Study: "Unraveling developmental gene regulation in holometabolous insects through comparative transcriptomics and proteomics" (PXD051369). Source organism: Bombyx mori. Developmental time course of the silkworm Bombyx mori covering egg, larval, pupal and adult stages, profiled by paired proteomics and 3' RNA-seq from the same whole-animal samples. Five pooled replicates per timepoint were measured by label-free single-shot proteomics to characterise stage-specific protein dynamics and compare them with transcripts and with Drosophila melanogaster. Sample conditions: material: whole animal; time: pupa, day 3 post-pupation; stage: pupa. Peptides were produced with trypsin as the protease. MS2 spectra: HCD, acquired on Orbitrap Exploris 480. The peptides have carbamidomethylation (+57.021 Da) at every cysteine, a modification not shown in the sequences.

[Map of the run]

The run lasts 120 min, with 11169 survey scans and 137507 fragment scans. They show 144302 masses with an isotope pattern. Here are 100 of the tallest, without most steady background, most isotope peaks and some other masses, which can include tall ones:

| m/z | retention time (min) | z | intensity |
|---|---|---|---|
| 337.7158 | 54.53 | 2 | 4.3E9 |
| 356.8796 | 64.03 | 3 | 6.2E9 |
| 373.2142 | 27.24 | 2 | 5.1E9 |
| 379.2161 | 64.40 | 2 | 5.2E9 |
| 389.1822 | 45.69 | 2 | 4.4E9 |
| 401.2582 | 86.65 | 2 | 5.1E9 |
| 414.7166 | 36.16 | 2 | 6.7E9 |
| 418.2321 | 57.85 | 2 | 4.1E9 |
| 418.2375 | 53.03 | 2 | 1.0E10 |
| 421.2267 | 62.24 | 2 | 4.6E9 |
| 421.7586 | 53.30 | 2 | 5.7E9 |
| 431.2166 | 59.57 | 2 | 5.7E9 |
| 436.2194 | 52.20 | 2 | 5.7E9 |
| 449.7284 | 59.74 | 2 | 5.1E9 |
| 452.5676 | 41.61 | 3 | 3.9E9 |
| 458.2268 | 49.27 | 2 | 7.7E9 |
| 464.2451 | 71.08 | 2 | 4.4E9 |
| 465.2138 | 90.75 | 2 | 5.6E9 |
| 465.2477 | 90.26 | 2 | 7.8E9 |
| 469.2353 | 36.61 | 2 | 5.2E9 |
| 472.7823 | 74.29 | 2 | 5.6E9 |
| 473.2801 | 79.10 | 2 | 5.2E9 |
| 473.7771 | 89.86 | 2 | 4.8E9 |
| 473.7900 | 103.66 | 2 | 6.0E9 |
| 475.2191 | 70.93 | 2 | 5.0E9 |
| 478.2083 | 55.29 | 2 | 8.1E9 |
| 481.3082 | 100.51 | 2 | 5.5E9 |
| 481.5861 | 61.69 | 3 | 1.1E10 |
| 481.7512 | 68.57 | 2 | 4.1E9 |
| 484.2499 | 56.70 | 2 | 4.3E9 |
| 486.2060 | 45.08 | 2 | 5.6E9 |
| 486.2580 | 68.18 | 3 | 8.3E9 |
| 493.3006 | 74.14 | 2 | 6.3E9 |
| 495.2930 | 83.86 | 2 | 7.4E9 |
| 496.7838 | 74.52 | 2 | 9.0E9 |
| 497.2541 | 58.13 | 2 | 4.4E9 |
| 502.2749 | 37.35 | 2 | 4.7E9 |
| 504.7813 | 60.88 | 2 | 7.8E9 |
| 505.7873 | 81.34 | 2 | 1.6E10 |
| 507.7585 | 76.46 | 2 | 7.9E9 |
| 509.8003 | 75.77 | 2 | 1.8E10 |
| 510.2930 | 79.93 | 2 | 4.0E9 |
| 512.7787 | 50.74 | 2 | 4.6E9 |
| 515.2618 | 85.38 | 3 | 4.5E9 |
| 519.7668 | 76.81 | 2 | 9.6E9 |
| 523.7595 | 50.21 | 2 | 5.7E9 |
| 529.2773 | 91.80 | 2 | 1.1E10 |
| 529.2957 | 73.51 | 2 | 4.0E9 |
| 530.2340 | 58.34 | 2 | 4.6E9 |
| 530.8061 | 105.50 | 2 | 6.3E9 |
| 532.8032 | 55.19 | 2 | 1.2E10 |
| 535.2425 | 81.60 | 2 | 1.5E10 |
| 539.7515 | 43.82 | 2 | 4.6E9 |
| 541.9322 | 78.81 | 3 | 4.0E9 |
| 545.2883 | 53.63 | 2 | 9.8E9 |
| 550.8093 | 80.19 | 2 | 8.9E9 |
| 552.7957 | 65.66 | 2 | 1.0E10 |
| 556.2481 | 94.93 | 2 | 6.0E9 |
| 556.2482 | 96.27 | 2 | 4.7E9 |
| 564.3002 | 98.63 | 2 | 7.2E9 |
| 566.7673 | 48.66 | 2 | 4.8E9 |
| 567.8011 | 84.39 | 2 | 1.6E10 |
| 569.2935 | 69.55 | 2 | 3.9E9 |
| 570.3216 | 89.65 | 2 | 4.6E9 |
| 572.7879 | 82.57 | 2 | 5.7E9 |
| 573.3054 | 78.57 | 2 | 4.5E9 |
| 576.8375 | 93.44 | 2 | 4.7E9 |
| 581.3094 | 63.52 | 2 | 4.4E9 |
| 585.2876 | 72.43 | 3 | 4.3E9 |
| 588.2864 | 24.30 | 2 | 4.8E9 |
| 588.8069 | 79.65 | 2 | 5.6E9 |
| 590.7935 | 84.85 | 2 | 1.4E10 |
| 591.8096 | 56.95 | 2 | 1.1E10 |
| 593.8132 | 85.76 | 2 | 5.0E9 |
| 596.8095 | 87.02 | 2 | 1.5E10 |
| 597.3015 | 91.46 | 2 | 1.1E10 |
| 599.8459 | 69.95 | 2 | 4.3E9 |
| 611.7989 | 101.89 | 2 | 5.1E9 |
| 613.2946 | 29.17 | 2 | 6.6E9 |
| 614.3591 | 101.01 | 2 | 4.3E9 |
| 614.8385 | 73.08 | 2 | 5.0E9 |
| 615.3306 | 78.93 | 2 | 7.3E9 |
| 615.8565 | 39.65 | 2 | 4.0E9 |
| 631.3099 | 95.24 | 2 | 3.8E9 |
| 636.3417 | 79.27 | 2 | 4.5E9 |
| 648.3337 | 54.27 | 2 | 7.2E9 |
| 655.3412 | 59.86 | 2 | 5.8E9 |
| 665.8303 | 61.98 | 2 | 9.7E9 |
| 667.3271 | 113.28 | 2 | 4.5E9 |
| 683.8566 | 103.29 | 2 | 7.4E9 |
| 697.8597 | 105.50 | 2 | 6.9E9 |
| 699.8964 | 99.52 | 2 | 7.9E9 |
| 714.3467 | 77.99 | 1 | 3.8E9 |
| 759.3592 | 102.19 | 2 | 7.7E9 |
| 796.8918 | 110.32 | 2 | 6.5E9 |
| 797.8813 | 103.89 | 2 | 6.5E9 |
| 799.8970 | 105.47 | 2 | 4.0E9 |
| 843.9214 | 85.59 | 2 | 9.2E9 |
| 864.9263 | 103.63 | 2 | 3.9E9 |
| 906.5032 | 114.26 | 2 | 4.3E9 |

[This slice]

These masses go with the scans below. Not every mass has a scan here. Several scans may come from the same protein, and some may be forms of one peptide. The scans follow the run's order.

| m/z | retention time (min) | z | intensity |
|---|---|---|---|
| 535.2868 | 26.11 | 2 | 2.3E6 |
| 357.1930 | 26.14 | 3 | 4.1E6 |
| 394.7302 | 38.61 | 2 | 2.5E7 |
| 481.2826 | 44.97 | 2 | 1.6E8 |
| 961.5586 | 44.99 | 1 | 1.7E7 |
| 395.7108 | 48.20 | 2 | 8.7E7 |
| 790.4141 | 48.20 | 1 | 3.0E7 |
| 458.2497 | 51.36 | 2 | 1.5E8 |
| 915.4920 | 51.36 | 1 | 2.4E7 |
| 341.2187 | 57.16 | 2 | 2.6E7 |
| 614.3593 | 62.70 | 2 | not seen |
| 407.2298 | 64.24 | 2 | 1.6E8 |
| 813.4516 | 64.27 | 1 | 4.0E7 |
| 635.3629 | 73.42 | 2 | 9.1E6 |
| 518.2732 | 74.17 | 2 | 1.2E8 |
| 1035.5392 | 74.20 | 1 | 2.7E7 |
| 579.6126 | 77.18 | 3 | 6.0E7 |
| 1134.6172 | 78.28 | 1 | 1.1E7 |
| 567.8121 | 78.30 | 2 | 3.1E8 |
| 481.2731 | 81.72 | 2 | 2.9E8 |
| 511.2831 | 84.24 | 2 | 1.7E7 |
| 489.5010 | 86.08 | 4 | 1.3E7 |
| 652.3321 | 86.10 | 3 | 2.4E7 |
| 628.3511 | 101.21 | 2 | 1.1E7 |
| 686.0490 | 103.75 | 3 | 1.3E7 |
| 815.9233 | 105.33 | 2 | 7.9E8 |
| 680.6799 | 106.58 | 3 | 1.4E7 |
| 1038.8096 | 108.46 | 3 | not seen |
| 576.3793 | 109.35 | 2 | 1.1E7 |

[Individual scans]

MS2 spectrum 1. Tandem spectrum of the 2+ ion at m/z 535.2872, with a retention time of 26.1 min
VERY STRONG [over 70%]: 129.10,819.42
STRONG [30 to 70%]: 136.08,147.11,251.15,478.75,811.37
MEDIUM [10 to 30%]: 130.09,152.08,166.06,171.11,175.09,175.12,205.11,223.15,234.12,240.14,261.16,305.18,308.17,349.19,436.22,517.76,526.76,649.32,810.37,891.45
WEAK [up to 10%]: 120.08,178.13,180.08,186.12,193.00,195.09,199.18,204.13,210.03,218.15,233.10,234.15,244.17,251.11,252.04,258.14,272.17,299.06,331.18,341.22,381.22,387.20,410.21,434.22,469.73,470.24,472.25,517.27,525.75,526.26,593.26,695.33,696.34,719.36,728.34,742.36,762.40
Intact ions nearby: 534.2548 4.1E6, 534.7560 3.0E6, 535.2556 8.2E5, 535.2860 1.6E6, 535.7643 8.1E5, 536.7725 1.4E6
Matches: {"LHGLSQESAK": "99%"}
Source protein: t-SNARE coiled-coil homology domain-containing protein (101738668, A0A8R1WIM8)
Fragment annotation:
147.11 → y1+
218.15 → y2+
305.18 → y3+
434.22 → y4+
649.32 → y6+
762.40 → y7+
819.42 → y8+
478.75 → y9++
251.15 → b2+
308.17 → b3+
129.10 → y1-H2O+
130.09 → y1-NH3+
469.73 → y9-H2O++
470.24 → y9-NH3++
223.15 → a2+
240.14 → int. GLS-H2O
258.14 → int. GLS

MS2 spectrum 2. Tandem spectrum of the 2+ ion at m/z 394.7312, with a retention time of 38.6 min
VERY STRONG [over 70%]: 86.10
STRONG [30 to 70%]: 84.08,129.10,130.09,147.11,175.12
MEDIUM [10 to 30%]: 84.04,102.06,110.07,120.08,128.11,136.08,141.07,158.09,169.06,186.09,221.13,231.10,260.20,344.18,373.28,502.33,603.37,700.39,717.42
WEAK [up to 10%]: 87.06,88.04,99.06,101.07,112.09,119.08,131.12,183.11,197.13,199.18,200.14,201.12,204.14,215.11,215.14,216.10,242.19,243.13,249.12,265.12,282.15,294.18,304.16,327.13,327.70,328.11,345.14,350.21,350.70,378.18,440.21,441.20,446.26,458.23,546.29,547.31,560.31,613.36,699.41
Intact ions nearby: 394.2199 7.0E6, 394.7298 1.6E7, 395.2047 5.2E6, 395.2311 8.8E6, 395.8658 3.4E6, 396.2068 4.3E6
Matches: {"ANTELLK": "99%"}
Source protein: Chaperonin subunit 6a zeta (692796, Q2F6C3)
Fragment annotation:
147.11 → y1+
260.20 → y2+
373.28 → y3+
502.33 → y4+
603.37 → y5+
717.42 → y6+
186.09 → b2+
129.10 → y1-H2O+
130.09 → y1-NH3+
242.19 → y2-H2O+
699.41 → y6-H2O+
700.39 → y6-NH3+
350.21 → y6-H2O++
350.70 → y6-NH3++
169.06 → b2-NH3+
158.09 → a2+
215.14 → int. EL-CO
216.10 → int. NT
231.10 → int. TE
243.13 → int. EL
344.18 → int. TEL
458.23 → int. NTEL
84.04 → Imm-E-H2O
84.08 → Imm-K-NH3
86.10 → Imm-L/I
87.06 → Imm-N
102.06 → Imm-E

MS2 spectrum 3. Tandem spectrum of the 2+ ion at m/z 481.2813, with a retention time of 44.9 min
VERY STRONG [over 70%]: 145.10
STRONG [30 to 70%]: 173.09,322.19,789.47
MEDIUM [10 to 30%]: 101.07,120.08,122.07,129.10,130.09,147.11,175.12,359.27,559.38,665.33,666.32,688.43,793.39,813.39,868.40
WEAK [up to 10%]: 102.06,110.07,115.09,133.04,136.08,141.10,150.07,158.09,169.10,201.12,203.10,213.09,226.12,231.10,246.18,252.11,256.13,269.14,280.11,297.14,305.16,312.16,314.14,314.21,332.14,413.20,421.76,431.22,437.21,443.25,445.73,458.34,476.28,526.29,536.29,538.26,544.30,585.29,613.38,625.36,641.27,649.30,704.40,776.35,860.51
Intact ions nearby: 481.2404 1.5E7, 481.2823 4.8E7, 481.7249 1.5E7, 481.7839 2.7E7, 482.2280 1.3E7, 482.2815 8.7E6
Matches: {"TATETVLVK": "99%"}
Source protein: Chaperonin subunit 6a zeta (692796, Q2F6C3)
Fragment annotation:
147.11 → y1+
246.18 → y2+
359.27 → y3+
458.34 → y4+
559.38 → y5+
688.43 → y6+
789.47 → y7+
860.51 → y8+
173.09 → b2+
129.10 → y1-H2O+
130.09 → y1-NH3+
421.76 → y8-H2O++
256.13 → b3-H2O+
585.29 → b6-H2O+
145.10 → a2+
314.14 → int. TET-H2O
314.21 → int. TVL
332.14 → int. TET
431.22 → int. TETV
443.25 → int. ETVL
102.06 → Imm-E

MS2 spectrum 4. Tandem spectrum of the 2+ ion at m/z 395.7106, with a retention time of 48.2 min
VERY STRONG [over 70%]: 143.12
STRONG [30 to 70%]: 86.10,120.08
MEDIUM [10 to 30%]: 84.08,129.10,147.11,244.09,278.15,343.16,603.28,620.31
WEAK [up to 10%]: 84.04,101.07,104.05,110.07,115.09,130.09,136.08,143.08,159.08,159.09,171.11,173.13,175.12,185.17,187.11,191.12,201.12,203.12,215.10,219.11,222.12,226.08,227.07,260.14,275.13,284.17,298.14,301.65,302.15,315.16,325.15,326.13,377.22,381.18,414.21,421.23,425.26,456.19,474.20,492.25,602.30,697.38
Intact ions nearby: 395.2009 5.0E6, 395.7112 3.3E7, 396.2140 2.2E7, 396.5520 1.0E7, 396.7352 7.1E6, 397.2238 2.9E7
Matches: {"GIQDVMK": "98%"}
Source protein: Chaperonin subunit 6a zeta (692796, Q2F6C3)
Fragment annotation:
147.11 → y1+
278.15 → y2+
377.22 → y3+
492.25 → y4+
620.31 → y5+
171.11 → b2+
129.10 → y1-H2O+
130.09 → y1-NH3+
260.14 → y2-H2O+
602.30 → y5-H2O+
603.28 → y5-NH3+
301.65 → y5-H2O++
143.12 → a2+
187.11 → int. DV-CO
215.10 → int. DV
244.09 → int. QD
343.16 → int. QDV
474.20 → int. QDVM
84.04 → Imm-Q-NH3
84.08 → Imm-K-NH3
86.10 → Imm-L/I
101.07 → Imm-Q
104.05 → Imm-M

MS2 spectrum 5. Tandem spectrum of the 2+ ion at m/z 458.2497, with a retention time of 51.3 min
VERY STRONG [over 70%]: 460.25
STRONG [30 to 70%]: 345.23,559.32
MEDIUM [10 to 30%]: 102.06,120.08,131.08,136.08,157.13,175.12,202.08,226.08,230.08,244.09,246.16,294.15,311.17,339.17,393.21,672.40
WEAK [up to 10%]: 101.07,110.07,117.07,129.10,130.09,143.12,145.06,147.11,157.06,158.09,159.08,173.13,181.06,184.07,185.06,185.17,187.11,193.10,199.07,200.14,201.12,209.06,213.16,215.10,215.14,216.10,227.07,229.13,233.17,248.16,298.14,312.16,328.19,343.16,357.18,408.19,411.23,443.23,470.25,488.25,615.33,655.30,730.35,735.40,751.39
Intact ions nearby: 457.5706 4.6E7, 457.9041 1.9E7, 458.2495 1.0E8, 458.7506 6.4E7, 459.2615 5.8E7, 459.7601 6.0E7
Matches: {"ENLVDVAR": "99%"}
Source protein: Chaperonin subunit 6a zeta (692796, Q2F6C3)
Fragment annotation:
175.12 → y1+
246.16 → y2+
345.23 → y3+
460.25 → y4+
559.32 → y5+
672.40 → y6+
244.09 → b2+
357.18 → b3+
158.09 → y1-NH3+
229.13 → y2-NH3+
328.19 → y3-NH3+
443.23 → y4-NH3+
226.08 → b2-H2O+
227.07 → b2-NH3+
339.17 → b3-H2O+
102.06 → a1+
216.10 → a2+
185.17 → int. LV-CO
187.11 → int. VD-CO
213.16 → int. LV
215.10 → int. VD

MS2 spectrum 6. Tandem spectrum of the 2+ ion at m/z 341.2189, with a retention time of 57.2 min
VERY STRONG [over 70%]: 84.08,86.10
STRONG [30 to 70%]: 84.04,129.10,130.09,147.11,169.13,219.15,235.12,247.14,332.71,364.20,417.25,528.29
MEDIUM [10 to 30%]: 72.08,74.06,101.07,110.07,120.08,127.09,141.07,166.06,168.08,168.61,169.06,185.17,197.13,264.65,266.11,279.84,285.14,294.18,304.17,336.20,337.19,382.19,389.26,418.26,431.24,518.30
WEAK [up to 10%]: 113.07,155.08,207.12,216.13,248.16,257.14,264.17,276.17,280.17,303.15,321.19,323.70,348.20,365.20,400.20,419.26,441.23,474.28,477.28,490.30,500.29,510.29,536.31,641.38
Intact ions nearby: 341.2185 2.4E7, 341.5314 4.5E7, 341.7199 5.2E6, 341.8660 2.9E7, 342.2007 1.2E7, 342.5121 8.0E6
Matches: none found

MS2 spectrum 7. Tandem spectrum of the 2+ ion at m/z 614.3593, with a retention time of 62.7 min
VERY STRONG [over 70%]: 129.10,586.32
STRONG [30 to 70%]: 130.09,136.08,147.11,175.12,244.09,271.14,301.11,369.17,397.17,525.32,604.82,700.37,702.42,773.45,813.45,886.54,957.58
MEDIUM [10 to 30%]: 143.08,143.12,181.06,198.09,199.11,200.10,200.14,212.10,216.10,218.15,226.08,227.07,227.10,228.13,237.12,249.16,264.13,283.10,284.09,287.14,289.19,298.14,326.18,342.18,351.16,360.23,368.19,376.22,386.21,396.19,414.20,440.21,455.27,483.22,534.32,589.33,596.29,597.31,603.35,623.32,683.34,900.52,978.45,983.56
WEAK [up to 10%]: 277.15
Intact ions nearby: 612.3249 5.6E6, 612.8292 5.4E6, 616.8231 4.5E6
Matches: {"AAQALAVNISAAK": "99%"}
Source protein: Chaperonin subunit 6a zeta (692796, Q2F6C3)
Fragment annotation:
147.11 → y1+
218.15 → y2+
289.19 → y3+
376.22 → y4+
603.35 → y6+
702.42 → y7+
773.45 → y8+
886.54 → y9+
957.58 → y10+
143.08 → b2+
271.14 → b3+
342.18 → b4+
455.27 → b5+
129.10 → y1-H2O+
130.09 → y1-NH3+
200.14 → y2-H2O+
586.32 → y6-NH3+
534.32 → y11-H2O++
386.21 → int. NISA

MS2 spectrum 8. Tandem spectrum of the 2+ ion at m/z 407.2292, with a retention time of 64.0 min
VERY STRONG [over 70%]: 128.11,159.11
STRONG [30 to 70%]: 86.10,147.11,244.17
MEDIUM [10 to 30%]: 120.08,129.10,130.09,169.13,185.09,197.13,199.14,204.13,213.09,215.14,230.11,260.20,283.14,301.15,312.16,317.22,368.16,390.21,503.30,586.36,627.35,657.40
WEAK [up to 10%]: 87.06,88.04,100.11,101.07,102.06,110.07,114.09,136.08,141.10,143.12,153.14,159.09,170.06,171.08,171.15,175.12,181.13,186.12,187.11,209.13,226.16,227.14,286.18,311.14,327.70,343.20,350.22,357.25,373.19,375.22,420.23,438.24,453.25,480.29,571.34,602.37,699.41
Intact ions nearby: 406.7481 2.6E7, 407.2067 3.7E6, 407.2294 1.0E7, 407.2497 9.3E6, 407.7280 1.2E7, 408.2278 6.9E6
Matches: {"SVFYGLK": "85%"}
Source protein: t-SNARE coiled-coil homology domain-containing protein (101738668, A0A8R1WIM8)
Fragment annotation:
147.11 → y1+
260.20 → y2+
317.22 → y3+
480.29 → y4+
627.35 → y5+
187.11 → b2+
129.10 → y1-H2O+
130.09 → y1-NH3+
159.11 → a2+
368.16 → int. FYG
86.10 → Imm-L/I
120.08 → Imm-F
136.08 → Imm-Y

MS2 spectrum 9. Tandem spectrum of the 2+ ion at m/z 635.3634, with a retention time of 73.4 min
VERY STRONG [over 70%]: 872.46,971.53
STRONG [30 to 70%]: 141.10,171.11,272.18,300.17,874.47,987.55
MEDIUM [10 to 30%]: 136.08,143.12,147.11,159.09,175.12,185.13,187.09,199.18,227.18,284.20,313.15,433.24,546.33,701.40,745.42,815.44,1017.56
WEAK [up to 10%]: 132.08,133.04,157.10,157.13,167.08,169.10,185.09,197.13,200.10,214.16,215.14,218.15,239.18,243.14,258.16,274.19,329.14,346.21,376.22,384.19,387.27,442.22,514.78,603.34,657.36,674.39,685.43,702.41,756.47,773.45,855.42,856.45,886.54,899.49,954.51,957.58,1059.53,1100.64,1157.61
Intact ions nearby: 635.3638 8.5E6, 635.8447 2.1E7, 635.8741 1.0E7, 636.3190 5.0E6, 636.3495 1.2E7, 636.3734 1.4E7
Matches: {"[Acetyl]-AAQALAVNISAAK": "35%"}
Source protein: Chaperonin subunit 6a zeta (692796, Q2F6C3), if the peptide is right
Fragment annotation:
147.11 → y1+
218.15 → y2+
376.22 → y4+
603.34 → y6+
702.41 → y7+
773.45 → y8+
886.54 → y9+
957.58 → y10+
185.09 → b2+
313.15 → b3+
384.19 → b4+
167.08 → b2-H2O+
157.10 → a2+

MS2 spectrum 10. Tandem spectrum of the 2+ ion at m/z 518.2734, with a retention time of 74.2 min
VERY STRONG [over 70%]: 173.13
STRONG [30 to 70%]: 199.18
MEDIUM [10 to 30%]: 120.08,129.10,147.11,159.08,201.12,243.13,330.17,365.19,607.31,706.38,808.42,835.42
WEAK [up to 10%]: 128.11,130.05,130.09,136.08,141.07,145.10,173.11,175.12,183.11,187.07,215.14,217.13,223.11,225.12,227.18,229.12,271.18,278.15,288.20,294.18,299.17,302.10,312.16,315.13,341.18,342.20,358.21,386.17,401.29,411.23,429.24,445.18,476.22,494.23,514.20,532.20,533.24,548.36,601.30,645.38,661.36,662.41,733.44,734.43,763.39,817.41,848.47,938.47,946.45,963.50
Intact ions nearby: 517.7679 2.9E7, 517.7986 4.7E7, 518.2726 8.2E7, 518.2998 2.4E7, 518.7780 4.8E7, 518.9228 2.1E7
Matches: {"SLEVLESMK": "99%"}
Source protein: Chaperonin subunit 6a zeta (692796, Q2F6C3)
Fragment annotation:
147.11 → y1+
278.15 → y2+
365.19 → y3+
494.23 → y4+
607.31 → y5+
706.38 → y6+
835.42 → y7+
201.12 → b2+
330.17 → b3+
429.24 → b4+
129.10 → y1-H2O+
130.09 → y1-NH3+
476.22 → y4-H2O+
817.41 → y7-H2O+
183.11 → b2-H2O+
312.16 → b3-H2O+
411.23 → b4-H2O+
173.13 → a2+
215.14 → int. LE-CO
225.12 → int. LE-H2O
229.12 → int. EV
243.13 → int. LE
342.20 → int. LEV
Probably co-isolated: ADDANFLLR, charge 2, m/z 517.77; its peaks: y1+ 175.12, b2+ 187.07, y2+ 288.20, b3+ 302.10, y3+ 401.29, y4+ 548.36, y6+ 733.44, y8+ 963.50

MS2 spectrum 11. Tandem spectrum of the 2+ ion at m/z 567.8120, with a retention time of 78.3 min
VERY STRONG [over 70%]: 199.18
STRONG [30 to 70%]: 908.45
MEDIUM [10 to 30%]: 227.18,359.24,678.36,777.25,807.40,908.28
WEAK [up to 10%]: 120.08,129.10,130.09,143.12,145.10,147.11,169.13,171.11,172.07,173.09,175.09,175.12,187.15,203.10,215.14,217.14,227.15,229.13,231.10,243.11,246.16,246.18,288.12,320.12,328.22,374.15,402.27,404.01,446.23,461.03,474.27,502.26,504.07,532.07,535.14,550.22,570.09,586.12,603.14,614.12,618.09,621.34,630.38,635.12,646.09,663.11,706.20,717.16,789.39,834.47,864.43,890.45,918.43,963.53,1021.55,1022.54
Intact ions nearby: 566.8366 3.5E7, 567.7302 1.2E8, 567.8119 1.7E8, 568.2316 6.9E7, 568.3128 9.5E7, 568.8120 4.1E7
Matches: {"IITEGFDIAR": "99%"}
Source protein: Chaperonin subunit 6a zeta (692796, Q2F6C3)
Fragment annotation:
175.12 → y1+
246.16 → y2+
359.24 → y3+
474.27 → y4+
621.34 → y5+
678.36 → y6+
807.40 → y7+
908.45 → y8+
227.18 → b2+
328.22 → b3+
229.13 → y2-NH3+
789.39 → y7-H2O+
502.26 → y9-H2O++
199.18 → a2+
187.15 → int. IT-CO
203.10 → int. TE-CO
215.14 → int. IT
231.10 → int. TE
288.12 → int. TEG
320.12 → int. GFD
120.08 → Imm-F

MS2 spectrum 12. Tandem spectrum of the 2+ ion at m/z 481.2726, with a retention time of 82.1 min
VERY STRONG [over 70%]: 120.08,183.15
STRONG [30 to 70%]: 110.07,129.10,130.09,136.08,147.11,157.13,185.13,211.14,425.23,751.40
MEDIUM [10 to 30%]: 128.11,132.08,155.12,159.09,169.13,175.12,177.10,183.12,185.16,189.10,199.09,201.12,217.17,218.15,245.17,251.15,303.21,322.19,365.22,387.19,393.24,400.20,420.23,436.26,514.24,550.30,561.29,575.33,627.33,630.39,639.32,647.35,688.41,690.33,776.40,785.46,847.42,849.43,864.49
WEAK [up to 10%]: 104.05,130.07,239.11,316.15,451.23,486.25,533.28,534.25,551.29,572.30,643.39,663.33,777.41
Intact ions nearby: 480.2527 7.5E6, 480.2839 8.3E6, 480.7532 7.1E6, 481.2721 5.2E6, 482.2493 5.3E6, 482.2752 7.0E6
Matches: {"PLSLDAFAK": "99%"}
Source protein: Chaperonin subunit 6a zeta (692796, Q2F6C3)
Fragment annotation:
147.11 → y1+
218.15 → y2+
365.22 → y3+
436.26 → y4+
551.29 → y5+
751.40 → y7+
864.49 → y8+
211.14 → b2+
129.10 → y1-H2O+
130.09 → y1-NH3+
201.12 → y2-NH3+
533.28 → y5-H2O+
183.15 → a2+
316.15 → int. SLD
387.19 → int. SLDA
120.08 → Imm-F

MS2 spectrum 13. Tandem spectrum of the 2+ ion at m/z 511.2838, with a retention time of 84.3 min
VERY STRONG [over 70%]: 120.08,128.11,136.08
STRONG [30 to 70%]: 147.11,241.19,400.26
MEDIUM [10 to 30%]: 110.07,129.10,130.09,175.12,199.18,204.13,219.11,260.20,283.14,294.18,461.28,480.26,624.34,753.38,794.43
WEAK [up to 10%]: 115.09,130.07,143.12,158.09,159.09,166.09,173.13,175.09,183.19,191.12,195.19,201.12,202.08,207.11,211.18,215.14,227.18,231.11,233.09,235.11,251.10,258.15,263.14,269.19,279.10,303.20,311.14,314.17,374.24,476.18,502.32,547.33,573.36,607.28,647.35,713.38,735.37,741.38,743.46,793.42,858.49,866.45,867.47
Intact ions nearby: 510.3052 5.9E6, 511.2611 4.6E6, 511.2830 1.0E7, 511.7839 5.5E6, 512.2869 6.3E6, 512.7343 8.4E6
Matches: no confident match

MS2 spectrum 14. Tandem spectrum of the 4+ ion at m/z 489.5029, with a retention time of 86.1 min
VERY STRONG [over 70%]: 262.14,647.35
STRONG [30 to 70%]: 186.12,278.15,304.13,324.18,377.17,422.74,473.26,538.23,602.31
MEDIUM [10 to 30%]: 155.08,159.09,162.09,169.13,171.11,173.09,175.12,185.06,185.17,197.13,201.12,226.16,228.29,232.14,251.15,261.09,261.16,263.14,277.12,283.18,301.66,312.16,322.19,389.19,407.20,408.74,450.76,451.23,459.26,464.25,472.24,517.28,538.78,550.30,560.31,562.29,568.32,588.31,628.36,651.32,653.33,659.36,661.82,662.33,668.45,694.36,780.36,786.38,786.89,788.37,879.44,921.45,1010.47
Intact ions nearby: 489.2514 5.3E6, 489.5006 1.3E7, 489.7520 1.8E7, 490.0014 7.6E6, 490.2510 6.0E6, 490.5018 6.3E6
Matches: {"TPGKPVDLHMVEIMEMK": "99%"}
Source protein: Chaperonin subunit 6a zeta (692796, Q2F6C3)
Fragment annotation:
278.15 → y2+
407.20 → y3+
538.23 → y4+
651.32 → y5+
780.36 → y6+
879.44 → y7+
1010.47 → y8+
786.38 → y13++
473.26 → b9++
538.78 → b10++
588.31 → b11++
389.19 → y3-H2O+
464.25 → b5-NH3+
232.14 → b5-H2O++
171.11 → a2+
283.18 → int. PGK
312.16 → int. PVD

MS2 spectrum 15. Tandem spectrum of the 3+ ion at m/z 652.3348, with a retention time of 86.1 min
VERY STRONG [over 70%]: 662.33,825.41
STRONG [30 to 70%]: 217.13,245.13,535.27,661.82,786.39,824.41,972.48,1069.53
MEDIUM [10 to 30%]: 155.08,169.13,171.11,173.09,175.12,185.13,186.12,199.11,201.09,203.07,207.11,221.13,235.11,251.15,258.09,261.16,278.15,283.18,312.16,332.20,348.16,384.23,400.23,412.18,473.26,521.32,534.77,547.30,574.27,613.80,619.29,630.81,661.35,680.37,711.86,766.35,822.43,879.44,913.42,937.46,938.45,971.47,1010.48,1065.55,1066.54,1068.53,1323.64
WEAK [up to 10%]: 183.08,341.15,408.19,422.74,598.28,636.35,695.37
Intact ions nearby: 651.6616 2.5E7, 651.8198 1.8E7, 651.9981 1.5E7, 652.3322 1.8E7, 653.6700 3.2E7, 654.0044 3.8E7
The same neutral mass as scan 14, at another charge and at about the same time. Shared peaks include scan 14's b9++, y2+, y7+, y8+ and y13++.
Matches: {"TPGKPVDLHMVEIMEMK": "90%"}
Source protein: Chaperonin subunit 6a zeta (692796, Q2F6C3)
Fragment annotation:
278.15 → y2+
879.44 → y7+
1010.48 → y8+
574.27 → y9++
630.81 → y10++
786.39 → y13++
199.11 → b2+
384.23 → b4+
695.37 → b7+
473.26 → b9++
171.11 → a2+
Probably co-isolated: YAPFYNFPGAR, charge 2, m/z 651.82; its peaks: y1+ 175.12, b2+ 235.11, y4+ 400.23, y5+ 547.30, y6+ 661.35, y7+ 824.41, y8+ 971.47, y9+ 1068.53

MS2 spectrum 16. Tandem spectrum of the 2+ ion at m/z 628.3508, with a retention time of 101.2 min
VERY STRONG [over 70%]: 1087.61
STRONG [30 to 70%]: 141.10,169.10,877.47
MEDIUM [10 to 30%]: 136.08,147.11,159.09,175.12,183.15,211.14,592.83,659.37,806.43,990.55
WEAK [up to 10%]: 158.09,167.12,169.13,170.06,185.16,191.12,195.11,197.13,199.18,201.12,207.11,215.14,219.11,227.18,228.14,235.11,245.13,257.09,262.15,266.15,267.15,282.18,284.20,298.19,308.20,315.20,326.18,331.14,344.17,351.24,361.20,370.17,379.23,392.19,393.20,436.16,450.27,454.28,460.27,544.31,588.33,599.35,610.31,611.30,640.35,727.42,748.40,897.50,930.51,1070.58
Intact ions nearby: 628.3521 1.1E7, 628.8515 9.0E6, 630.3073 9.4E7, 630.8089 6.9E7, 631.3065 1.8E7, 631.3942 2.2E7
Matches: {"APPLAFAQVWR": "99%"}
Source protein: C2 domain-containing protein (A0A8R2QYW0)
Fragment annotation:
175.12 → y1+
361.20 → y2+
460.27 → y3+
588.33 → y4+
659.37 → y5+
806.43 → y6+
877.47 → y7+
990.55 → y8+
1087.61 → y9+
544.31 → y9++
592.83 → y10++
169.10 → b2+
266.15 → b3+
379.23 → b4+
450.27 → b5+
158.09 → y1-NH3+
344.17 → y2-NH3+
1070.58 → y9-NH3+
141.10 → a2+
351.24 → a4+
167.12 → int. PP-CO
183.15 → int. PL-CO
191.12 → int. AF-CO
195.11 → int. PP
211.14 → int. PL
219.11 → int. AF
228.14 → int. QV
282.18 → int. PLA
308.20 → int. PPL
159.09 → Imm-W

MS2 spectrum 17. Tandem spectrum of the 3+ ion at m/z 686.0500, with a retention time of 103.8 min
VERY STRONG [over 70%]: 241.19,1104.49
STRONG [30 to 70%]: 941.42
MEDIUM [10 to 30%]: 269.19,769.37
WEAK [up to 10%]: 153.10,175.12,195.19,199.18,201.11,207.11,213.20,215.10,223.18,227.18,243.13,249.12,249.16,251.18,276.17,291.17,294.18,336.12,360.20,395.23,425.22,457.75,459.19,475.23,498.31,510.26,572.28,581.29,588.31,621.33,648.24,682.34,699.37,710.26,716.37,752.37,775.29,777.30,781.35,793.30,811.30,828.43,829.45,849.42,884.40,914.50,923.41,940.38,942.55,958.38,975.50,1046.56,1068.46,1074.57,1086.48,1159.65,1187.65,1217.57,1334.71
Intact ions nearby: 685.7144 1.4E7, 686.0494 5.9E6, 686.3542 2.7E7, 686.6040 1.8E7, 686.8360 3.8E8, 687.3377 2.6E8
Matches: no reliable match

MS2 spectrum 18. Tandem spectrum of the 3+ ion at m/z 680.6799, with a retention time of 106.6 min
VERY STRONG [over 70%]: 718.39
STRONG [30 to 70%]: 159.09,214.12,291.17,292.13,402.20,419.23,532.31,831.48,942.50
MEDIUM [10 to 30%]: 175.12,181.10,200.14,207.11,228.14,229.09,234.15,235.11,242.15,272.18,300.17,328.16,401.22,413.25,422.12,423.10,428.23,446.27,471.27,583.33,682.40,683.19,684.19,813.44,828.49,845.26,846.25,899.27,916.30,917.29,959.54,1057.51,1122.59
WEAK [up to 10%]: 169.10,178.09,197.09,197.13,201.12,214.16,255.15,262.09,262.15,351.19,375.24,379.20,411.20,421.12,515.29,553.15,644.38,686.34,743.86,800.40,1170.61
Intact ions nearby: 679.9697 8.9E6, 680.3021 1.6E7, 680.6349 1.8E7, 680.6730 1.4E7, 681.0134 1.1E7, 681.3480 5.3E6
Matches: {"VNNILDSNLDEMVHAISR": "99%"}
Source protein: t-SNARE coiled-coil homology domain-containing protein (101738668, A0A8R1WIM8)
Fragment annotation:
175.12 → y1+
262.15 → y2+
375.24 → y3+
446.27 → y4+
583.33 → y5+
682.40 → y6+
813.44 → y7+
1057.51 → y9+
1170.61 → y10+
686.34 → y12++
743.86 → y13++
800.40 → y14++
214.12 → b2+
328.16 → b3+
197.09 → b2-NH3+
300.17 → a3+
Probably co-isolated: M[Oxidation]NCMEYAYQLWLQGSK, charge 3, m/z 679.97; its peaks: y2+ 234.15, b2+ 262.09, y3+ 291.17, y4+ 419.23, b3+ 422.12, y5+ 532.31, b4+ 553.15, y6+ 718.39, y7+ 831.48, b6+ 845.26, b7+ 916.30, y8+ 959.54, y9+ 1122.59

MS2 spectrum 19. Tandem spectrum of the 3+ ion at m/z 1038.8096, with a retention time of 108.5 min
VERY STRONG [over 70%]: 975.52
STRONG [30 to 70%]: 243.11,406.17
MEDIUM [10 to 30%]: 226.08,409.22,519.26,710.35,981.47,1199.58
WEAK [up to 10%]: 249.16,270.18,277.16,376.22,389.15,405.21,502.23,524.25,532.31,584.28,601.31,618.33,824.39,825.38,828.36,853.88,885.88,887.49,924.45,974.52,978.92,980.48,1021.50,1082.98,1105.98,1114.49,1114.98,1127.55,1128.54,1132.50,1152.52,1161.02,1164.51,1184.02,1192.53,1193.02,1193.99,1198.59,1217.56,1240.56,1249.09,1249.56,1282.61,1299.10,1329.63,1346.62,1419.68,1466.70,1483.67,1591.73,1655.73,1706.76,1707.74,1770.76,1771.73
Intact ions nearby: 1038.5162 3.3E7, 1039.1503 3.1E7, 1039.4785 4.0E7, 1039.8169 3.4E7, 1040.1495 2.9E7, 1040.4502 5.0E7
Matches: none found
Seems to contain ions of: NQYLVLGVGTNWNGDHM[Oxidation]AFGVNSVDSFR, charge 3, m/z 1038.49; its peaks: b2+ 243.11, b3+ 406.17, y3+ 409.22, b4+ 519.26, y4+ 524.25, b5+ 618.33, y6+ 710.35, y7+ 824.39, y9+ 980.48, y10+ 1127.55, y11+ 1198.59

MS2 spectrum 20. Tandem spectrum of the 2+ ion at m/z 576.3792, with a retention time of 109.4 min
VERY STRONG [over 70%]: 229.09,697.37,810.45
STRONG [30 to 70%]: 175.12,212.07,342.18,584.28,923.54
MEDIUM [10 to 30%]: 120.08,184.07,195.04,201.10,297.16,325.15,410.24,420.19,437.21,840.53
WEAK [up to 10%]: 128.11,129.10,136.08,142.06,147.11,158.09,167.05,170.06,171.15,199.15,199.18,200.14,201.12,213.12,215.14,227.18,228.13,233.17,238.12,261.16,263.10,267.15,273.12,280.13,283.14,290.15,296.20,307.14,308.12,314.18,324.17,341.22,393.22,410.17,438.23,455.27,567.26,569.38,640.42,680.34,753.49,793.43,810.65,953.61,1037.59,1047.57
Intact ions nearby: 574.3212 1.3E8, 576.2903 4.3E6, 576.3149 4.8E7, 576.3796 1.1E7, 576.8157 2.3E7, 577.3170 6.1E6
Matches: {"VVISLAPLLAR": "90%"}
Source protein: C2 domain-containing protein (A0A8R2QYW0)
Fragment annotation:
175.12 → y1+
569.38 → y5+
640.42 → y6+
753.49 → y7+
840.53 → y8+
953.61 → y9+
199.15 → b2+
158.09 → y1-NH3+
171.15 → a2+

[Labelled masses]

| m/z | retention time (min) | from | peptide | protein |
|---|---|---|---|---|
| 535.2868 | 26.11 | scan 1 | LHGLSQESAK | t-SNARE coiled-coil homology domain-containing protein (A0A8R1WIM8) |
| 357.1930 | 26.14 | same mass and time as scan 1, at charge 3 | LHGLSQESAK | t-SNARE coiled-coil homology domain-containing protein (A0A8R1WIM8) |
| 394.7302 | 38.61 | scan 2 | ANTELLK | Chaperonin subunit 6a zeta (Q2F6C3) |
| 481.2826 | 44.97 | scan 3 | TATETVLVK | Chaperonin subunit 6a zeta (Q2F6C3) |
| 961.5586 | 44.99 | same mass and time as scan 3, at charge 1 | TATETVLVK | Chaperonin subunit 6a zeta (Q2F6C3) |
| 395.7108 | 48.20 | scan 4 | GIQDVMK | Chaperonin subunit 6a zeta (Q2F6C3) |
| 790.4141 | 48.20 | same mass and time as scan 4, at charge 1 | GIQDVMK | Chaperonin subunit 6a zeta (Q2F6C3) |
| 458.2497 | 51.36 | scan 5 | ENLVDVAR | Chaperonin subunit 6a zeta (Q2F6C3) |
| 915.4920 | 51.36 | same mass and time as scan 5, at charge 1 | ENLVDVAR | Chaperonin subunit 6a zeta (Q2F6C3) |
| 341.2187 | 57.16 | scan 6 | unknown | - |
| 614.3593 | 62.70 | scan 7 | AAQALAVNISAAK | Chaperonin subunit 6a zeta (Q2F6C3) |
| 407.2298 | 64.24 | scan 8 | SVFYGLK | t-SNARE coiled-coil homology domain-containing protein (A0A8R1WIM8) |
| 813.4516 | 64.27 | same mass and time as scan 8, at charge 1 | SVFYGLK | t-SNARE coiled-coil homology domain-containing protein (A0A8R1WIM8) |
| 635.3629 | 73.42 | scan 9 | [Acetyl]-AAQALAVNISAAK (only a guess) | Chaperonin subunit 6a zeta (Q2F6C3), if the peptide is right |
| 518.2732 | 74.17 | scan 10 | SLEVLESMK | Chaperonin subunit 6a zeta (Q2F6C3) |
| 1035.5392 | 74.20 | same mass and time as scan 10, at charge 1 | SLEVLESMK | Chaperonin subunit 6a zeta (Q2F6C3) |
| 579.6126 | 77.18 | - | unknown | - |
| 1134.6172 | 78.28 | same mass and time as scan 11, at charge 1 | IITEGFDIAR | Chaperonin subunit 6a zeta (Q2F6C3) |
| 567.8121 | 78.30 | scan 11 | IITEGFDIAR | Chaperonin subunit 6a zeta (Q2F6C3) |
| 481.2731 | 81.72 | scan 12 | PLSLDAFAK | Chaperonin subunit 6a zeta (Q2F6C3) |
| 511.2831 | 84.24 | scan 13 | unknown | - |
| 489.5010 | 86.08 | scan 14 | TPGKPVDLHMVEIMEMK | Chaperonin subunit 6a zeta (Q2F6C3) |
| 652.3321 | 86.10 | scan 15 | TPGKPVDLHMVEIMEMK | Chaperonin subunit 6a zeta (Q2F6C3) |
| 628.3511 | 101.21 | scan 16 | APPLAFAQVWR | C2 domain-containing protein (A0A8R2QYW0) |
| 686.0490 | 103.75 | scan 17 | unknown | - |
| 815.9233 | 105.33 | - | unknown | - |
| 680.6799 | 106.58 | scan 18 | VNNILDSNLDEMVHAISR | t-SNARE coiled-coil homology domain-containing protein (A0A8R1WIM8) |
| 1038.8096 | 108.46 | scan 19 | unknown | - |
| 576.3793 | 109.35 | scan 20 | VVISLAPLLAR | C2 domain-containing protein (A0A8R2QYW0) |

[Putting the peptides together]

- Scans 1, 8 and 18: 3 peptides of t-SNARE coiled-coil homology domain-containing protein (101738668, A0A8R1WIM8). These scans cover residues 125-131, 184-193 and 202-219 of its 265 residues.
- Scans 2, 3, 4, 5, 7, 10, 11, 12, 14 and 15: 9 peptides of Chaperonin subunit 6a zeta (692796, Q2F6C3). These scans cover residues 16-35, 118-127, 130-138, 146-153, 181-197, 200-208, 299-307 and 418-424 of its 531 residues. Scan 9 may belong here too.
- Scans 16 and 20: 2 peptides of C2 domain-containing protein (A0A8R2QYW0). These scans cover residues 90-100 and 1770-1780 of its 1986 residues.